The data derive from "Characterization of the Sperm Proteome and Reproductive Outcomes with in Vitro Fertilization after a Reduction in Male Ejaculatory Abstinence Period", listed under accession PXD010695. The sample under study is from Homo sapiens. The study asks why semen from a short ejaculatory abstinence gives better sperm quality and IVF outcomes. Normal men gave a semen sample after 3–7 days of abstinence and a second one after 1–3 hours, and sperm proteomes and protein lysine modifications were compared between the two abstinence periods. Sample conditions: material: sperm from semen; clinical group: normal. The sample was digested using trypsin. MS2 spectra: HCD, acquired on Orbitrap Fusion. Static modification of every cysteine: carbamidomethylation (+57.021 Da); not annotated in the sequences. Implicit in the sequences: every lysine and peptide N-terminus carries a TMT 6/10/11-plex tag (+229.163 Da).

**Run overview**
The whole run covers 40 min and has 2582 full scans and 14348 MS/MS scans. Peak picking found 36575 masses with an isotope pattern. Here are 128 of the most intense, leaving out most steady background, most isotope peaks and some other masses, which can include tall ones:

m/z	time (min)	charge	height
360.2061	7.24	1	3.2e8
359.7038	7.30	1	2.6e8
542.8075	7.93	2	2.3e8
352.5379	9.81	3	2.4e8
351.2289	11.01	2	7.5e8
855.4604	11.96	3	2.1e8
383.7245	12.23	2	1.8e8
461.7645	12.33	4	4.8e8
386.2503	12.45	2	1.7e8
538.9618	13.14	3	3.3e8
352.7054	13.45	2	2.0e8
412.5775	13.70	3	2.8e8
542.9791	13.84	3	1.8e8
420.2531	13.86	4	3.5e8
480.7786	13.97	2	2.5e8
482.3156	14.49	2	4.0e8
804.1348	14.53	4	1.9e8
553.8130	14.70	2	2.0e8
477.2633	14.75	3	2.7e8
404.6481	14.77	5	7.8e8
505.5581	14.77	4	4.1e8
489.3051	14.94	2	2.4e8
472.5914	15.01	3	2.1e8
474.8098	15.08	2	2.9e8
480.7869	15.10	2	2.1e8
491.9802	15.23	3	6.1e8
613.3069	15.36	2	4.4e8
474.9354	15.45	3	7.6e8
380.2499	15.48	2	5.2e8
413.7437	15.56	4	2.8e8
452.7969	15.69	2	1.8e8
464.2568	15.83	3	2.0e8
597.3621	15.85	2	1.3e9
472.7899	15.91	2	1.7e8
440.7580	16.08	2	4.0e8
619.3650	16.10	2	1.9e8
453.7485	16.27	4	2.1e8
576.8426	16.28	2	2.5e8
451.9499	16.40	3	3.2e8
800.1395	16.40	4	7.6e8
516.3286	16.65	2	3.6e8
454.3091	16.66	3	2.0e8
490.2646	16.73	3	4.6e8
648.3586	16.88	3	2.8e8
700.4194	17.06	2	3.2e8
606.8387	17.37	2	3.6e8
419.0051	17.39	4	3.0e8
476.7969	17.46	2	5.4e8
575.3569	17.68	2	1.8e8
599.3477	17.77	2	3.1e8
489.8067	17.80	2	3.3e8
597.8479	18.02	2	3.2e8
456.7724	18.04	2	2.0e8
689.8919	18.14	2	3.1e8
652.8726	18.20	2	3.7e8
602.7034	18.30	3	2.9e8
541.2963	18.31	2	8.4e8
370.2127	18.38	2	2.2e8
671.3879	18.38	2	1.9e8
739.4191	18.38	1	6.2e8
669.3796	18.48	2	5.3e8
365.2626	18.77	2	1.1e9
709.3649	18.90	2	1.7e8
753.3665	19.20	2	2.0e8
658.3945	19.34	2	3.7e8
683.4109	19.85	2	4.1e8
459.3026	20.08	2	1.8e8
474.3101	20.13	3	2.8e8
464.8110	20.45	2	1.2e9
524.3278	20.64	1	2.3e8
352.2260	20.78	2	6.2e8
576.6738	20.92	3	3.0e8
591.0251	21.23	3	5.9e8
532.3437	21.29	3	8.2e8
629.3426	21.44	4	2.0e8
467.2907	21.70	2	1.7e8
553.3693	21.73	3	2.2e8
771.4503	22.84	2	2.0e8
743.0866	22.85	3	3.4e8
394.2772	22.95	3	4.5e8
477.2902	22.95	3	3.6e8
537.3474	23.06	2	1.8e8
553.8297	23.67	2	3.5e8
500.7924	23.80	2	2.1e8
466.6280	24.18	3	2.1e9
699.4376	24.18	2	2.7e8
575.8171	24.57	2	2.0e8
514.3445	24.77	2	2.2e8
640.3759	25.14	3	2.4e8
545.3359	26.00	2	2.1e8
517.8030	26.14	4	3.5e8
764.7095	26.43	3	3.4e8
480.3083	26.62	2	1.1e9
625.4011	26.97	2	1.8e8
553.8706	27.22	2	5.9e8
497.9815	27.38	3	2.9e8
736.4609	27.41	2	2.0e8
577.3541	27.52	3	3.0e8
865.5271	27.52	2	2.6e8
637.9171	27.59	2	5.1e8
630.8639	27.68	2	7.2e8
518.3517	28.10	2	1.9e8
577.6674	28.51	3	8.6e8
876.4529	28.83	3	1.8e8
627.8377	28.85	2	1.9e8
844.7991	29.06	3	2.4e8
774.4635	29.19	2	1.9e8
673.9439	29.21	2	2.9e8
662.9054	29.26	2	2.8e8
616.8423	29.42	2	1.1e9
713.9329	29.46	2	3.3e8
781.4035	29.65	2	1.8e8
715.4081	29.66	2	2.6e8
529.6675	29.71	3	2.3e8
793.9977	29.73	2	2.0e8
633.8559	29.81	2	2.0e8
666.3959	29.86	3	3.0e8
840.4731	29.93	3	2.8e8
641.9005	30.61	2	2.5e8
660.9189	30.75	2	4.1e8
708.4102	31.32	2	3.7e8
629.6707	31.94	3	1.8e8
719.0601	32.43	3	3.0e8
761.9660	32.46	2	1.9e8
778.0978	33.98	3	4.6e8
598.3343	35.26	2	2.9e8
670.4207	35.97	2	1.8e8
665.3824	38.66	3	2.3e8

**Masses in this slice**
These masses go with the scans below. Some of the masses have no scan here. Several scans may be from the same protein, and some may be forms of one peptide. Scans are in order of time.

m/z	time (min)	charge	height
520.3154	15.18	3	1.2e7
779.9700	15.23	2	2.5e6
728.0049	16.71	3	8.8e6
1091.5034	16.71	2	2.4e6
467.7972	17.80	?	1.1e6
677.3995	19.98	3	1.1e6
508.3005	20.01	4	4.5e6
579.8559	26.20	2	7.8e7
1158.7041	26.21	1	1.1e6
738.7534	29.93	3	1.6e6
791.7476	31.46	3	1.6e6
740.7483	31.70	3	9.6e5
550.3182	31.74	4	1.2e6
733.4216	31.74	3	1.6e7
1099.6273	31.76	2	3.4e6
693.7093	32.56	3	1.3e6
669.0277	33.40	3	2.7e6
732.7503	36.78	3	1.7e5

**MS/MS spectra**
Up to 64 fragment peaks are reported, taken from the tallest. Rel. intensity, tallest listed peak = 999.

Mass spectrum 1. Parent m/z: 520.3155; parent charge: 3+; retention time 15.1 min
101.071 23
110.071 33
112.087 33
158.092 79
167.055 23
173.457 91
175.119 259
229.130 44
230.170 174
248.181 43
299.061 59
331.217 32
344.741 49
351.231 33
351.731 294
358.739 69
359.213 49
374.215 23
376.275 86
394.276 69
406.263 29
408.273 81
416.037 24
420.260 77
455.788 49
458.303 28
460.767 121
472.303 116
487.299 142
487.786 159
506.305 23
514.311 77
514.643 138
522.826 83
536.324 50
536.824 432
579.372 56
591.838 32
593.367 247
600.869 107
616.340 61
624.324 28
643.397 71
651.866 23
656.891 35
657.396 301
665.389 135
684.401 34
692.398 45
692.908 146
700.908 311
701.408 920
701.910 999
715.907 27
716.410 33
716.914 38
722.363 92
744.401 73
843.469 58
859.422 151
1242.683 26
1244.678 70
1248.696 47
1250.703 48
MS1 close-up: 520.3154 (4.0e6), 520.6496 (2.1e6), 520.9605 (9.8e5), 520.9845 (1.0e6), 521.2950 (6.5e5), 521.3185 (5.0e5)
Match: EKVQELQAR 99%
From: Probable C-mannosyltransferase DPY19L2 (DPY19L2, Q6NUT2)
Annotated peaks: 536.824 = b5(2+) | 657.396 = b7(2+) | 175.119 = y1 | 593.367 = b6(2+) | 230.170 = tag ion | 692.908 = b8(2+) | 487.299 = y4 | 514.643 = precursor-NH3(3+) | 472.303 = b4(2+) | 600.869 = y8(2+) | 408.273 = b3(2+) | 158.092 = y1-NH3 | 514.311 = precursor-H2O(3+) | 744.401 = y6 | 358.739 = b2(2+) | 616.340 = y5 | 843.469 = y7 | 359.213 = b1 | 229.130 = y2-NH3 | 684.401 = b8-NH3(2+) | 112.087 = immonium R-NH3 | 331.217 = a1 | 101.071 = immonium Q | 374.215 = y3

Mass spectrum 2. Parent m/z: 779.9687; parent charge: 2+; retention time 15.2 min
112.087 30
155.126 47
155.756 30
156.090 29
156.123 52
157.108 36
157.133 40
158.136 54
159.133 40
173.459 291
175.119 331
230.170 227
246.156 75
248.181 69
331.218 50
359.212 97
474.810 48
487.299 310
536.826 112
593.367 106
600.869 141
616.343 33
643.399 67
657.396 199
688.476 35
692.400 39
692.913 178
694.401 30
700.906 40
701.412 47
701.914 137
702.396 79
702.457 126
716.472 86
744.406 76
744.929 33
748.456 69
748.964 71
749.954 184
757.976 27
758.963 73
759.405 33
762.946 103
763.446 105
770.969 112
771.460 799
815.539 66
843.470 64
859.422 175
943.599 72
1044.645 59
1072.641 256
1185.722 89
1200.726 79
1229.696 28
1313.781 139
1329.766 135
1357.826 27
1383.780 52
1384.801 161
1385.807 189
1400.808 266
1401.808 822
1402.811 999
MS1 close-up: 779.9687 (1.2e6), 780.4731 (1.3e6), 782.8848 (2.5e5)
Same neutral mass as scan 1, in a different charge state and at about the same time. The peaks in common include that scan's b7(2+), b8(2+), y1, y4, y5, y6, y7 and y8(2+).
Match: EKVQELQAR 99%
From: Probable C-mannosyltransferase DPY19L2 (DPY19L2, Q6NUT2)
Annotated peaks: 771.460 = precursor-NH3(2+) | 175.119 = y1 | 487.299 = y4 | 1072.641 = b5 | 230.170 = tag ion | 657.396 = b7(2+) | 692.913 = b8(2+) | 600.869 = y8(2+) | 1313.781 = b7 | 536.826 = b5(2+) | 770.969 = precursor-H2O(2+) | 593.367 = b6(2+) | 359.212 = b1 | 1185.722 = b6 | 716.472 = b2 | 1200.726 = y8 | 744.406 = y6 | 246.156 = y2 | 943.599 = b4 | 815.539 = b3 | 843.470 = y7 | 1044.645 = a5 | 331.218 = a1 | 157.108 = y1-H2O | 688.476 = a2 | 616.343 = y5 | 112.087 = immonium R-NH3

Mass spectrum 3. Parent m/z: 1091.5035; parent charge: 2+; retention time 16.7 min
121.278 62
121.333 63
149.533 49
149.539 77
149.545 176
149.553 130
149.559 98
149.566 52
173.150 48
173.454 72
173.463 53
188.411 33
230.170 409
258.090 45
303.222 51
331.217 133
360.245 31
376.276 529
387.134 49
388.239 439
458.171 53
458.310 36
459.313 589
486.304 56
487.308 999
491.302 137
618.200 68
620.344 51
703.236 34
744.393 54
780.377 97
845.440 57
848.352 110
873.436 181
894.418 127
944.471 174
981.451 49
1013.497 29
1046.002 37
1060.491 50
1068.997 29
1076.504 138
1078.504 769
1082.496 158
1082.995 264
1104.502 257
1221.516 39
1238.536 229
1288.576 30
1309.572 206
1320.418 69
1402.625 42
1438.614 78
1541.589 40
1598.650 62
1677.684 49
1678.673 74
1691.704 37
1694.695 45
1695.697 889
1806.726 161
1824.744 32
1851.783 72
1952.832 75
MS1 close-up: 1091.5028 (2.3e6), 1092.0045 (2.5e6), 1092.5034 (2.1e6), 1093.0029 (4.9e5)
Match: TGVPCEACPSNCEDK 99%
From: Cysteine-rich secretory protein 1 (CRISP1, P54107)
Annotated peaks: 487.308 = b3 | 1695.697 = y12 | 1078.504 = y7 | 459.313 = a3 | 376.276 = y1 | 388.239 = b2 | 230.170 = tag ion | 1082.995 = precursor-NH3(2+) | 1104.502 = b8 | 1238.536 = y8 | 1309.572 = y9 | 873.436 = b6 | 944.471 = b7 | 1806.726 = b14 | 1082.496 = precursor-H2O(2+) | 1076.504 = a8 | 491.302 = y2 | 331.217 = b1 | 894.418 = y5 | 848.352 = y12(2+) | 780.377 = y4 | 1438.614 = y10 | 1678.673 = y12-NH3 | 1851.783 = y14 | 618.200 = int PCEAC | 1598.650 = y11 | 845.440 = a6 | 744.393 = b5 | 458.171 = int PCEA | 620.344 = y3 | 303.222 = a1 | 1060.491 = y7-H2O | 387.134 = int PCE | 1677.684 = y12-H2O | 981.451 = y6 | 258.090 = int PC | 1402.625 = b11 | 1221.516 = y8-NH3 | 1691.704 = b13 | 703.236 = int PSNCED | 360.245 = a2 | 1288.576 = b10

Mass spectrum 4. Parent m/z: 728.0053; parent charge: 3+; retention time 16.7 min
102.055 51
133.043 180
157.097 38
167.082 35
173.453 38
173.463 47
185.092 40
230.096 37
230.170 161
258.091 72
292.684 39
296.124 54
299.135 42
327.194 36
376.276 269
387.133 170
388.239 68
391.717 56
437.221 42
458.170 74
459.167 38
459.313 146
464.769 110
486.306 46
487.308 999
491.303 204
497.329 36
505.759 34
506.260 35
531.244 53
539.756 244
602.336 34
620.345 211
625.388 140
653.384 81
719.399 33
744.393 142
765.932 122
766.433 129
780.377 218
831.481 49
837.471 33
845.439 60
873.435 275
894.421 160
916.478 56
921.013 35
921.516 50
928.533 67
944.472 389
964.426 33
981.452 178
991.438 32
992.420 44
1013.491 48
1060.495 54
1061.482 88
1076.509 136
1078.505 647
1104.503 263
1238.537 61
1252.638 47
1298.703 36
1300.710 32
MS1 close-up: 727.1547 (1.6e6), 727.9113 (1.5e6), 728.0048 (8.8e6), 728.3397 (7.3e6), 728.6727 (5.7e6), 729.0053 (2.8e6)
The same neutral mass as scan 3, in a different charge state and at about the same time. Shared peaks include scan 3's y1, y2, y3, y4, y5, y6, y7 and y8.
Match: TGVPCEACPSNCEDK 99%
From: Cysteine-rich secretory protein 1 (CRISP1, P54107)
Annotated peaks: 487.308 = b3 | 1078.505 = y7 | 944.472 = b7 | 873.435 = b6 | 376.276 = y1 | 1104.503 = b8 | 539.756 = y7(2+) | 780.377 = y4 | 620.345 = y3 | 491.303 = y2 | 133.043 = immonium C(cam) | 981.452 = y6 | 387.133 = int PCE | 230.170 = tag ion | 894.421 = y5 | 459.313 = a3 | 744.393 = b5 | 1076.509 = a8 | 1061.482 = y7-NH3 | 458.170 = int PCEA | 258.091 = int PC | 388.239 = b2 | 1238.537 = y8 | 845.439 = a6 | 916.478 = a7 | 1060.495 = y7-H2O | 531.244 = y7-NH3(2+) | 102.055 = immonium E | 299.135 = int PSN | 185.092 = int PS | 459.167 = int CPSN | 157.097 = int GV | 230.096 = int PC-CO | 167.082 = int PS-H2O | 602.336 = y3-H2O | 964.426 = y6-NH3

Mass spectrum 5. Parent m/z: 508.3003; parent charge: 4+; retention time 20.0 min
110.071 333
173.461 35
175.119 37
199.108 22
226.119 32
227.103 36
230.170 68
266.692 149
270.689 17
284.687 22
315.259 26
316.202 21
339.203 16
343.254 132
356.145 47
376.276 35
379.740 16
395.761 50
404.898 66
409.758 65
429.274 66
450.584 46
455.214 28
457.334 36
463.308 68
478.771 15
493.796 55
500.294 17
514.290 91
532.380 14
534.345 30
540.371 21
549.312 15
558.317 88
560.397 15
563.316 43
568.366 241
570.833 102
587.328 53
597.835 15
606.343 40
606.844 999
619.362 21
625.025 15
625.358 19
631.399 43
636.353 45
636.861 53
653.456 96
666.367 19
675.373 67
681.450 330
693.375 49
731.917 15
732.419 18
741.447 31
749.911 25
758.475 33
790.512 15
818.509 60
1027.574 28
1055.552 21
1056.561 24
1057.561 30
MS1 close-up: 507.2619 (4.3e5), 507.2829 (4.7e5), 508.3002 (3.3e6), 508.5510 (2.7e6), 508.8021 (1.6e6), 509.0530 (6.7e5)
Match: IPQIHPEEVPEKR 99%
From: Cilia- and flagella-associated protein 44 (CFAP44, Q96MT7)
Annotated peaks: 606.844 = y8(2+) | 110.071 = immonium H | 681.450 = b4 | 568.366 = b3 | 266.692 = y2(2+) | 343.254 = b1 | 653.456 = a4 | 514.290 = b7-NH3(2+) | 558.317 = y7(2+) | 230.170 = tag ion | 675.373 = y9(2+) | 404.898 = y8(3+) | 429.274 = y5(2+) | 409.758 = b5(2+) | 818.509 = b5 | 493.796 = y6(2+) | 636.861 = b9(2+) | 587.328 = b8(2+) | 356.145 = int PEE | 450.584 = y9(3+) | 563.316 = y12(3+) | 175.119 = y1 | 227.103 = int PE | 758.475 = y4 | 226.119 = int PQ | 741.447 = y4-NH3 | 1027.574 = b7-NH3 | 455.214 = int PEEV | 315.259 = a1 | 749.911 = b11(2+) | 199.108 = int PE-CO | 540.371 = a3 | 619.362 = b12(3+) | 666.367 = y9-H2O(2+) | 732.419 = y10(2+) isotope | 339.203 = int PQI | 379.740 = y4(2+) | 731.917 = y10(2+) | 549.312 = y7-H2O(2+) | 790.512 = a5 | 597.835 = y8-H2O(2+) | 532.380 = y2

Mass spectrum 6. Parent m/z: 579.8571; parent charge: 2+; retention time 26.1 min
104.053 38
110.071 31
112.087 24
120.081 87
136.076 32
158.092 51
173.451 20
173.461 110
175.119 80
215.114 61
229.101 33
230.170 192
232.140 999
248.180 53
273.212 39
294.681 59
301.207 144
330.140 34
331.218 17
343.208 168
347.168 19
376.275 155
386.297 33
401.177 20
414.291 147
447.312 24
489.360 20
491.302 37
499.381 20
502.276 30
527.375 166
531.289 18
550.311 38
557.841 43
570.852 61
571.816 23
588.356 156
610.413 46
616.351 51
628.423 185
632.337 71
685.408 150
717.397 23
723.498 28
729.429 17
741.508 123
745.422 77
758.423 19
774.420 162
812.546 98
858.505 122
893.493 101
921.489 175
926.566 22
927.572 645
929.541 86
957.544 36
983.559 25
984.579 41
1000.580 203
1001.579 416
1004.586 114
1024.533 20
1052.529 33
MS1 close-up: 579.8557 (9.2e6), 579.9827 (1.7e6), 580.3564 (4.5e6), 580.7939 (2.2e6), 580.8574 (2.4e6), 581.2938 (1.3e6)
Match: ALLTLADGR 99%
From: Annexin A3 (ANXA3, P12429)
Annotated peaks: 232.140 = y2 | 927.572 = b7 | 230.170 = tag ion | 628.423 = b4 | 527.375 = b3 | 414.291 = b2 | 301.207 = b1 | 741.508 = b5 | 858.505 = y8 | 812.546 = b6 | 175.119 = y1 | 745.422 = y7 | 632.337 = y6 | 215.114 = y2-NH3 | 570.852 = precursor-H2O(2+) | 158.092 = y1-NH3 | 610.413 = b4-H2O | 273.212 = a1 | 330.140 = y3-NH3 | 386.297 = a2 | 723.498 = b5-H2O | 112.087 = immonium R-NH3 | 401.177 = y4-NH3 | 499.381 = a3 | 347.168 = y3 | 531.289 = y5

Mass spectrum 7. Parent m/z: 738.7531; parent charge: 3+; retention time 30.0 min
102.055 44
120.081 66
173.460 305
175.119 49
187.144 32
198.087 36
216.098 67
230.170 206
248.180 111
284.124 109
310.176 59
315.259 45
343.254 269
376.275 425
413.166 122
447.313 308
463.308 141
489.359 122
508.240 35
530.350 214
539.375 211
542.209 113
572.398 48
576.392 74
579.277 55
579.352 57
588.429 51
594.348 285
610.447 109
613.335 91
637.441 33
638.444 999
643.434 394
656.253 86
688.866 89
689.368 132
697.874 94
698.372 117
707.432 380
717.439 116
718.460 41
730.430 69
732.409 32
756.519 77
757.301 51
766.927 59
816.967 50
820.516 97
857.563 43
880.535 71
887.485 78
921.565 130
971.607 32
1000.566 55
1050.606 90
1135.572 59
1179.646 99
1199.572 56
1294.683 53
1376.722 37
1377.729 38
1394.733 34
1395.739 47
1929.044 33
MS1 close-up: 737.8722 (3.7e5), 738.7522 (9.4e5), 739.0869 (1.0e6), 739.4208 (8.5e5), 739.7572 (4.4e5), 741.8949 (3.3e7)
Match: LPVVPGEEENTILM(+15.99)AK 99%
From: Interferon-inducible GTPase 5 (IRGC, Q6NXR0)
Annotated peaks: 638.444 = b4 | 376.275 = y1 | 643.434 = y4-CH4SO | 707.432 = y4 | 447.313 = y2 | 594.348 = y3 | 343.254 = b1 | 530.350 = y3-CH4SO | 539.375 = b3 | 230.170 = tag ion | 921.565 = b7 | 413.166 = int PGEE | 542.209 = int PGEEE | 610.447 = a4 | 284.124 = int PGE | 1179.646 = b9 | 820.516 = y5 | 1050.606 = b8 | 656.253 = int PGEEEN | 756.519 = y5-CH4SO | 216.098 = int NT | 1395.739 = b11 isotope | 315.259 = a1 | 102.055 = immonium E | 857.563 = y6-CH4SO | 1377.729 = b11-H2O isotope | 1376.722 = b11-H2O | 198.087 = int NT-H2O | 1394.733 = b11 | 971.607 = y7-CH4SO

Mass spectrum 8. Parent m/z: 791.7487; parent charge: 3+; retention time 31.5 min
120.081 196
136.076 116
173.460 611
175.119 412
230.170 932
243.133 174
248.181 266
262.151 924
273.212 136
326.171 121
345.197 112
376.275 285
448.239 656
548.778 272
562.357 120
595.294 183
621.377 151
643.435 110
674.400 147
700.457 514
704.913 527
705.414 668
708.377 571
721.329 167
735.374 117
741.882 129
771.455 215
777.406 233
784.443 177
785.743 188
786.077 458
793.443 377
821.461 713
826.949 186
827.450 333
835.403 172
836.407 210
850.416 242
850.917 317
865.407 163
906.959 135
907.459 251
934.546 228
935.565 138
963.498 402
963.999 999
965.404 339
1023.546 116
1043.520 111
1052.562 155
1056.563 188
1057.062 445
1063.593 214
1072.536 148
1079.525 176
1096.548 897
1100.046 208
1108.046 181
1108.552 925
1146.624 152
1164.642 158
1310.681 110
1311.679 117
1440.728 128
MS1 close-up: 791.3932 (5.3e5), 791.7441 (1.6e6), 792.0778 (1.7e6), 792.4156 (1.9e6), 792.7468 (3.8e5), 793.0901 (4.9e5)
Match: W(+31.99)GTDEDKFTEILCLR 90%
From: Annexin A3 (ANXA3, P12429)
Annotated peaks: 230.170 = tag ion | 705.414 = y9(2+) isotope | 448.239 = b1 | 704.913 = y9(2+) | 786.077 = precursor-NH3(3+) | 175.119 = y1 | 963.498 = b12(2+) | 965.404 = b6 | 827.450 = y11(2+) isotope | 850.917 = b10(2+) isotope | 907.459 = b11(2+) isotope | 850.416 = b10(2+) | 1100.046 = b14(2+) | 120.081 = immonium F | 785.743 = precursor-H2O(3+) | 826.949 = y11(2+) | 721.329 = b4 | 674.400 = y5 | 906.959 = b11(2+) | 735.374 = b8(2+) | 1043.520 = b13(2+)

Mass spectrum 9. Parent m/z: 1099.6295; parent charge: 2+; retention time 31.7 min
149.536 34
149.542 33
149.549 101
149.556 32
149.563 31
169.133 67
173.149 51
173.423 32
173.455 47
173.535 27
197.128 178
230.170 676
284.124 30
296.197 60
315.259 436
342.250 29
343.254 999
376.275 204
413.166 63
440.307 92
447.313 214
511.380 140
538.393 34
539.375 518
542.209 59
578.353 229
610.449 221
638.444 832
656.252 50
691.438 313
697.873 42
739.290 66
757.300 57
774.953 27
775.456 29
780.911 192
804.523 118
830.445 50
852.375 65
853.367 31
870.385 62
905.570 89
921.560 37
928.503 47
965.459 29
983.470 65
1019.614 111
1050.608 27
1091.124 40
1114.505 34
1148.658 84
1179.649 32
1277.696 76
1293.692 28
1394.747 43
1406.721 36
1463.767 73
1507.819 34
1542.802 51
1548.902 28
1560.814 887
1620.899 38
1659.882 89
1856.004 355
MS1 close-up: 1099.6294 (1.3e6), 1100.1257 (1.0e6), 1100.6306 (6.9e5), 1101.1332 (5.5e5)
Relative to scan 7, this peptide measures about 15.99 Da lighter. The peaks in common include that scan's b3, b4, b7, b8, b9, b11, y1 and y2. Moved by the same mass: that scan's y3 to 578.353, y4 to 691.438, y5 to 804.523.
Match: LPVVPGEEENTILMAK 99%
From: Interferon-inducible GTPase 5 (IRGC, Q6NXR0)
Annotated peaks: 343.254 = b1 | 1560.814 = y12 | 638.444 = b4 | 230.170 = tag ion | 539.375 = b3 | 315.259 = a1 | 1856.004 = y15 | 691.438 = y4 | 578.353 = y3 | 610.449 = a4 | 447.313 = y2 | 376.275 = y1 | 780.911 = y12(2+) | 197.128 = int PV | 511.380 = a3 | 804.523 = y5 | 1019.614 = y7 | 440.307 = b2 | 905.570 = y6 | 1659.882 = y13 | 1148.658 = y8 | 1277.696 = y9 | 1463.767 = y11 | 169.133 = int PV-CO | 413.166 = int PGEE | 296.197 = int PVV | 542.209 = int PGEEE | 1542.802 = y12-H2O | 656.252 = int PGEEEN | 830.445 = y13(2+) | 928.503 = y15(2+) | 1394.747 = b11 | 1091.124 = precursor-NH3(2+) | 1620.899 = b13 | 921.560 = b7 | 1507.819 = b12 | 1179.649 = b9 | 284.124 = int PGE | 1293.692 = b10 | 1050.608 = b8

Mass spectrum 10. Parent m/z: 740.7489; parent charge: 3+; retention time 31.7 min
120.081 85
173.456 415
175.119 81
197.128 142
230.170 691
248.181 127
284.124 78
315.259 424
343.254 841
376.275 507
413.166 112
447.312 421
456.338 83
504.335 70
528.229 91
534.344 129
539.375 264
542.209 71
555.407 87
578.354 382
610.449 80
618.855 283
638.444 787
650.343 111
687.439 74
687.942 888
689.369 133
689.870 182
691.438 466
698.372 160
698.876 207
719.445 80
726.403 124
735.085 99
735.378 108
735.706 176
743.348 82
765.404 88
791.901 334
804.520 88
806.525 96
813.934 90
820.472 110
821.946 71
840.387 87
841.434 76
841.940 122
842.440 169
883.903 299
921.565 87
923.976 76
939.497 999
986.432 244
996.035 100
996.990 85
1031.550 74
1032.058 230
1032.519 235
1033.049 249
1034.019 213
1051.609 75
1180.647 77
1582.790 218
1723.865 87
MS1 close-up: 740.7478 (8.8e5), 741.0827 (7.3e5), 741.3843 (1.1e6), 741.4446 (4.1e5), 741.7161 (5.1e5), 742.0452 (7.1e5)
Compared with scan 9, the neutral mass is about 21.98 Da heavier. Shared peaks include that scan's b3, b4, b7, y1, y2, y3, y4 and y5. Shifted by that mass, divided by the ion's charge: scan 9's y12 to 1582.790, y12(2+) to 791.901, y13(2+) to 841.434, y15(2+) to 939.497.
Match: LPVVPGEEENTILMAK, carrying a sodium ion in place of a proton (+21.982 Da) at an undetermined site 90%
From: Interferon-inducible GTPase 5 (IRGC, Q6NXR0)
Annotated peaks: 939.497 = y15(2+) | 343.254 = b1 | 638.444 = b4 | 230.170 = tag ion | 376.275 = y1 | 691.438 = y4 | 315.259 = a1 | 447.312 = y2 | 578.354 = y3 | 791.901 = y12(2+) | 539.375 = b3 | 1582.790 = y12 | 842.440 = y13(2+) 2nd isotope | 197.128 = int PV | 841.940 = y13(2+) isotope | 413.166 = int PGEE | 650.343 = y9(2+) | 804.520 = y5 | 921.565 = b7 | 610.449 = a4 | 284.124 = int PGE | 841.434 = y13(2+)

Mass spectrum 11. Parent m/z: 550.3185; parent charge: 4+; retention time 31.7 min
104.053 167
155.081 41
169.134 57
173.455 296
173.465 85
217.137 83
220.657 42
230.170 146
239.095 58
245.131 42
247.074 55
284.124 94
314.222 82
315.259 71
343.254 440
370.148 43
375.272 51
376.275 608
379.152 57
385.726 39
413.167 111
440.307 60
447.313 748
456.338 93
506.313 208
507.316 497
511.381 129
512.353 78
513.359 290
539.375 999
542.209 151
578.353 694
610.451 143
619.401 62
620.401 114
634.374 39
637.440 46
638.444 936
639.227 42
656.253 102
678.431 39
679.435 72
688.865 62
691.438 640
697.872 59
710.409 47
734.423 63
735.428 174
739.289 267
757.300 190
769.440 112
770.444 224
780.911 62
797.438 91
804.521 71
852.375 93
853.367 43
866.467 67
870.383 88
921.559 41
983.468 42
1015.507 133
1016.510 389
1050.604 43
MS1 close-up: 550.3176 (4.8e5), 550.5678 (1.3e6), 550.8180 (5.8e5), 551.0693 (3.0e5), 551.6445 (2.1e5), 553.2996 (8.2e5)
Same neutral mass as scan 9, in a different charge state and at about the same time. Shared peaks include that scan's b7, b8, y1, y2, y3, y4, y5 and y12(2+).
Match: LPVVPGEEENTILMAK 99%
From: Interferon-inducible GTPase 5 (IRGC, Q6NXR0)
Annotated peaks: 539.375 = b3 | 638.444 = b4 | 447.313 = y2 | 578.353 = y3 | 691.438 = y4 | 376.275 = y1 | 343.254 = b1 | 104.053 = immonium M | 542.209 = int PGEEE | 230.170 = tag ion | 610.451 = a4 | 511.381 = a3 | 413.167 = int PGEE | 656.253 = int PGEEEN | 284.124 = int PGE | 217.137 = int LM-CO | 804.521 = y5 | 315.259 = a1 | 780.911 = y12(2+) | 440.307 = b2 | 1050.604 = b8 | 245.131 = int LM | 921.559 = b7 | 155.081 = int PG

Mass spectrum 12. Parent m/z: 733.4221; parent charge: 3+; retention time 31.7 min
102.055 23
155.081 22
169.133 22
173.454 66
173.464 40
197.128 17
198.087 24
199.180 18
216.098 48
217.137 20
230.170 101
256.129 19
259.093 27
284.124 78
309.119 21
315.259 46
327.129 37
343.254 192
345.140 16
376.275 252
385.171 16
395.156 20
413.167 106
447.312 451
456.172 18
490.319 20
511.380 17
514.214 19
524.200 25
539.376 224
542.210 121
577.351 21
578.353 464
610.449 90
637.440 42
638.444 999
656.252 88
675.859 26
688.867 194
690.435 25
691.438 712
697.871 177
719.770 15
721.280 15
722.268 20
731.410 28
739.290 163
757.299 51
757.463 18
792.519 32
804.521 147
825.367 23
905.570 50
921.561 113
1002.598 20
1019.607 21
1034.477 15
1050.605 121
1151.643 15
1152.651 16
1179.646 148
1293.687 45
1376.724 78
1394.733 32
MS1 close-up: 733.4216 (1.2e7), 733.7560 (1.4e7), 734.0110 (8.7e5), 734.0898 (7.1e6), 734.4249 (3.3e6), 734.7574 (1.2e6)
The same neutral mass as scan 9, at another charge and at about the same time. Shared peaks include that scan's b11, y1, y2, y3, y4, y5, y6 and y7.
Match: LPVVPGEEENTILMAK 99%
From: Interferon-inducible GTPase 5 (IRGC, Q6NXR0)
Annotated peaks: 638.444 = b4 | 691.438 = y4 | 578.353 = y3 | 447.312 = y2 | 376.275 = y1 | 539.376 = b3 | 343.254 = b1 | 1179.646 = b9 | 804.521 = y5 | 1050.605 = b8 | 542.210 = int PGEEE | 921.561 = b7 | 413.167 = int PGEE | 230.170 = tag ion | 610.449 = a4 | 656.252 = int PGEEEN | 284.124 = int PGE | 1376.724 = b11-H2O | 905.570 = y6 | 216.098 = int NT | 315.259 = a1 | 1293.687 = b10 | 327.129 = int ENT-H2O | 792.519 = b6 | 1394.733 = b11 | 259.093 = int EE | 198.087 = int NT-H2O | 102.055 = immonium E | 169.133 = int PV-CO | 155.081 = int PG | 1019.607 = y7 | 197.128 = int PV | 511.380 = a3 | 345.140 = int ENT

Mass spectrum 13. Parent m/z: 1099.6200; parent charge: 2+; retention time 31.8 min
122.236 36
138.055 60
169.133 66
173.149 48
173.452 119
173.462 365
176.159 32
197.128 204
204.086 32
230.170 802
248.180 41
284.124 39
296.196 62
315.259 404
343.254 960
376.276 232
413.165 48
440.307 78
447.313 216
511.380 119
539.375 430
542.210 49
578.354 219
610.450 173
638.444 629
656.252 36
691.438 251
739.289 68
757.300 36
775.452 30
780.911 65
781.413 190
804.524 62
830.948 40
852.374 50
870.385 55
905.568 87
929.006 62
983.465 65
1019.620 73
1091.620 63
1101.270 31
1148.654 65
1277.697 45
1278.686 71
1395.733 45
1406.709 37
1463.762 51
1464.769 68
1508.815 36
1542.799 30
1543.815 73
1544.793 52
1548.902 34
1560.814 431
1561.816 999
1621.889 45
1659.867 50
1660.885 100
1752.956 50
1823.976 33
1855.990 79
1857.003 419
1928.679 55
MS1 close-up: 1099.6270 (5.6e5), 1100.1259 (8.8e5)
Same precursor as scan 9 and at about the same time. Recurring here: scan 9's y6, y7, y8, y9, y11, y12, y12(2+) and y15.
Match: LPVVPGEEENTILMAK 90%
From: Interferon-inducible GTPase 5 (IRGC, Q6NXR0)
Annotated peaks: 343.254 = b1 | 230.170 = tag ion | 638.444 = b4 | 1560.814 = y12 | 539.375 = b3 | 315.259 = a1 | 691.438 = y4 | 376.276 = y1 | 578.354 = y3 | 447.313 = y2 | 197.128 = int PV | 610.450 = a4 | 511.380 = a3 | 905.568 = y6 | 1855.990 = y15 | 440.307 = b2 | 1019.620 = y7 | 1464.769 = y11 isotope | 169.133 = int PV-CO | 780.911 = y12(2+) | 1148.654 = y8 | 804.524 = y5 | 296.196 = int PVV | 1463.762 = y11 | 542.210 = int PGEEE | 413.165 = int PGEE | 1277.697 = y9 | 284.124 = int PGE | 656.252 = int PGEEEN | 1542.799 = y12-H2O

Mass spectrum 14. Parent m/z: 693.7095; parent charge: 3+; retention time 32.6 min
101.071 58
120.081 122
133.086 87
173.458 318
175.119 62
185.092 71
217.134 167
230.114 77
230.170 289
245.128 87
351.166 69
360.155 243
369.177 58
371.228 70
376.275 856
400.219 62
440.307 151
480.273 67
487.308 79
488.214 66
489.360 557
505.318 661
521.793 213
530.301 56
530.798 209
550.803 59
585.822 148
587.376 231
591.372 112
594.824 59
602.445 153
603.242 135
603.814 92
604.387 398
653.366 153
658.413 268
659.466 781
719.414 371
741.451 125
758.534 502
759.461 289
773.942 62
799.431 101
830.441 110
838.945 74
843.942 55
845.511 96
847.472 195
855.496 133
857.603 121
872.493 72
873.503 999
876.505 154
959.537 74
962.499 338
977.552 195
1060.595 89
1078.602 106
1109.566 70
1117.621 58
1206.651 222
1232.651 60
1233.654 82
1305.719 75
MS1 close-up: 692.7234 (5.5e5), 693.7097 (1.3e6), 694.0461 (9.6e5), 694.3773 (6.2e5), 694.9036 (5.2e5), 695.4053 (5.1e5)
Match: PLFATNPFDQDVEK 99%
From: Signal transducing adapter molecule 1 (STAM, Q92783)
Annotated peaks: 873.503 = b6 | 376.275 = y1 | 505.318 = y2 | 604.387 = y3 | 719.414 = y4 | 962.499 = y6 | 230.170 = tag ion | 759.461 = b5 | 658.413 = b4 | 360.155 = int PFD | 587.376 = b3 | 847.472 = y5 | 217.134 = int PF-CO | 440.307 = b2 | 603.242 = int PFDQD | 855.496 = b6-H2O | 741.451 = b5-H2O | 120.081 = immonium F | 830.441 = y5-NH3 | 845.511 = a6 | 603.814 = y8(2+) | 245.128 = int PF | 1233.654 = b9 isotope | 487.308 = y2-H2O | 1109.566 = y7 | 488.214 = int PFDQ | 1232.651 = b9 | 101.071 = immonium Q | 1117.621 = b8

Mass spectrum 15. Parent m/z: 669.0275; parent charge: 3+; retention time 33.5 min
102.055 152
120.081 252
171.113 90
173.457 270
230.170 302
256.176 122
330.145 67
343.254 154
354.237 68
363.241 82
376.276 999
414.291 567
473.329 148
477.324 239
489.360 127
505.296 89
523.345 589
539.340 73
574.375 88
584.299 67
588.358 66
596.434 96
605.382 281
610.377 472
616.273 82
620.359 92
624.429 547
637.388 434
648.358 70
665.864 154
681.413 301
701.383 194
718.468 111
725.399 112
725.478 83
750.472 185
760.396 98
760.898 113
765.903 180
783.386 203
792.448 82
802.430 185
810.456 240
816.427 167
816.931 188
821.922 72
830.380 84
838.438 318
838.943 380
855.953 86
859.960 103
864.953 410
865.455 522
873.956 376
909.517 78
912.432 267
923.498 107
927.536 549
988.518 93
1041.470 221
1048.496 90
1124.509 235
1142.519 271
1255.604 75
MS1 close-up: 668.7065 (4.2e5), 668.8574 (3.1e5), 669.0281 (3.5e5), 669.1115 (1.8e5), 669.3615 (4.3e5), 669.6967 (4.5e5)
Match: FQYDEETLLNFK 99%
From: Cilia- and flagella-associated protein 44 (CFAP44, Q96MT7)
Annotated peaks: 376.276 = y1 | 523.345 = y2 | 637.388 = y3 | 230.170 = tag ion | 1142.519 = b7 | 912.432 = b5 | 120.081 = immonium F | 1124.509 = b7-H2O | 1041.470 = b6 | 783.386 = b4 | 750.472 = y4 | 102.055 = immonium E | 620.359 = y3-NH3 | 505.296 = b2 | 1255.604 = b8

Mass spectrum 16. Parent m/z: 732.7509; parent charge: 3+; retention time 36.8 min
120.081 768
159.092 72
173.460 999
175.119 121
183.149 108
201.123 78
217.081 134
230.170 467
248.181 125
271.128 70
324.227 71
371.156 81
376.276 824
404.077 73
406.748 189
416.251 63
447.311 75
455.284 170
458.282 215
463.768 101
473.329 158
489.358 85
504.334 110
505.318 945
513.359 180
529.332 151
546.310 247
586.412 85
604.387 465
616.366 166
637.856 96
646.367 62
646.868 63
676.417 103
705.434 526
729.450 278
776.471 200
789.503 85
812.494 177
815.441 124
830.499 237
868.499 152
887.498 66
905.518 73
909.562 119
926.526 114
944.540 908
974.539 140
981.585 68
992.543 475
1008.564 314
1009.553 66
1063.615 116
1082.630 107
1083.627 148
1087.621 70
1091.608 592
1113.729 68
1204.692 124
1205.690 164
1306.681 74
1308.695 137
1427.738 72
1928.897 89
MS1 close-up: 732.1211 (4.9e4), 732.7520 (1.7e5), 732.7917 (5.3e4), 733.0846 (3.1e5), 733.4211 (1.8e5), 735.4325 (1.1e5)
Match: WISLTNFISEATVEK 99%
From: Protein AAR2 homolog (AAR2, Q9Y312)
Annotated peaks: 505.318 = y2 | 944.540 = b6 | 376.276 = y1 | 120.081 = immonium F | 1091.608 = b7 | 705.434 = y4 | 992.543 = y7 | 230.170 = tag ion | 604.387 = y3 | 729.450 = b4 | 830.499 = b5 | 776.471 = y5 | 812.494 = b5-H2O | 616.366 = b3 | 1205.690 = b8 isotope | 529.332 = b2 | 974.539 = y7-H2O | 217.081 = int SE | 1204.692 = b8 | 1063.615 = a7 | 926.526 = b6-H2O | 201.123 = int IS | 905.518 = y6 | 159.092 = immonium W | 1087.621 = y8-H2O | 887.498 = y6-H2O | 416.251 = b1

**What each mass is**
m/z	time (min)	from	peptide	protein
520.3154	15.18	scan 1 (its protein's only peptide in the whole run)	EKVQELQAR	DPY19L2 (rests on one peptide)
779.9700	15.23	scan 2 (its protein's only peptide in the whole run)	EKVQELQAR	DPY19L2 (rests on one peptide)
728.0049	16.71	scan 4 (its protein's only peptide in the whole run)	TGVPCEACPSNCEDK	CRISP1 (rests on one peptide)
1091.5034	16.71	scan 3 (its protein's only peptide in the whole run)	TGVPCEACPSNCEDK	CRISP1 (rests on one peptide)
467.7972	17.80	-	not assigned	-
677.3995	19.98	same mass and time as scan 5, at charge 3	IPQIHPEEVPEKR	CFAP44
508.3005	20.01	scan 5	IPQIHPEEVPEKR	CFAP44
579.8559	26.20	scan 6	ALLTLADGR	ANXA3
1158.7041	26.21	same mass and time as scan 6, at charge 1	ALLTLADGR	ANXA3
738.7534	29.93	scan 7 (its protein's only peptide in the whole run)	LPVVPGEEENTILM(+15.99)AK	IRGC (rests on one peptide)
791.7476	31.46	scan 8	W(+31.99)GTDEDKFTEILCLR	ANXA3
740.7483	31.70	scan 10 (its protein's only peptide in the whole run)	LPVVPGEEENTILMAK, carrying a sodium ion in place of a proton (+21.982 Da) at an undetermined site	IRGC (rests on one peptide)
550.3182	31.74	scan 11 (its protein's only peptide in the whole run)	LPVVPGEEENTILMAK	IRGC (rests on one peptide)
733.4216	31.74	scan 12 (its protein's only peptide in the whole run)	LPVVPGEEENTILMAK	IRGC (rests on one peptide)
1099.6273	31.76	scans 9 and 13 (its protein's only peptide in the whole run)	LPVVPGEEENTILMAK	IRGC (rests on one peptide)
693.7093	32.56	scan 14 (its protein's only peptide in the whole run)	PLFATNPFDQDVEK	STAM (rests on one peptide)
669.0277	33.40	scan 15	FQYDEETLLNFK	CFAP44
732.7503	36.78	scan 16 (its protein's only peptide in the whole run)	WISLTNFISEATVEK	AAR2 (rests on one peptide)

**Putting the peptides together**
- Scans 5 and 15: 2 peptides of Cilia- and flagella-associated protein 44 (CFAP44, Q96MT7). These scans cover residues 1256-1280 of its 1854 residues.
- Scans 6 and 8: 2 peptides of Annexin A3 (ANXA3, P12429). These scans cover residues 155-163 and 190-204 of its 323 residues.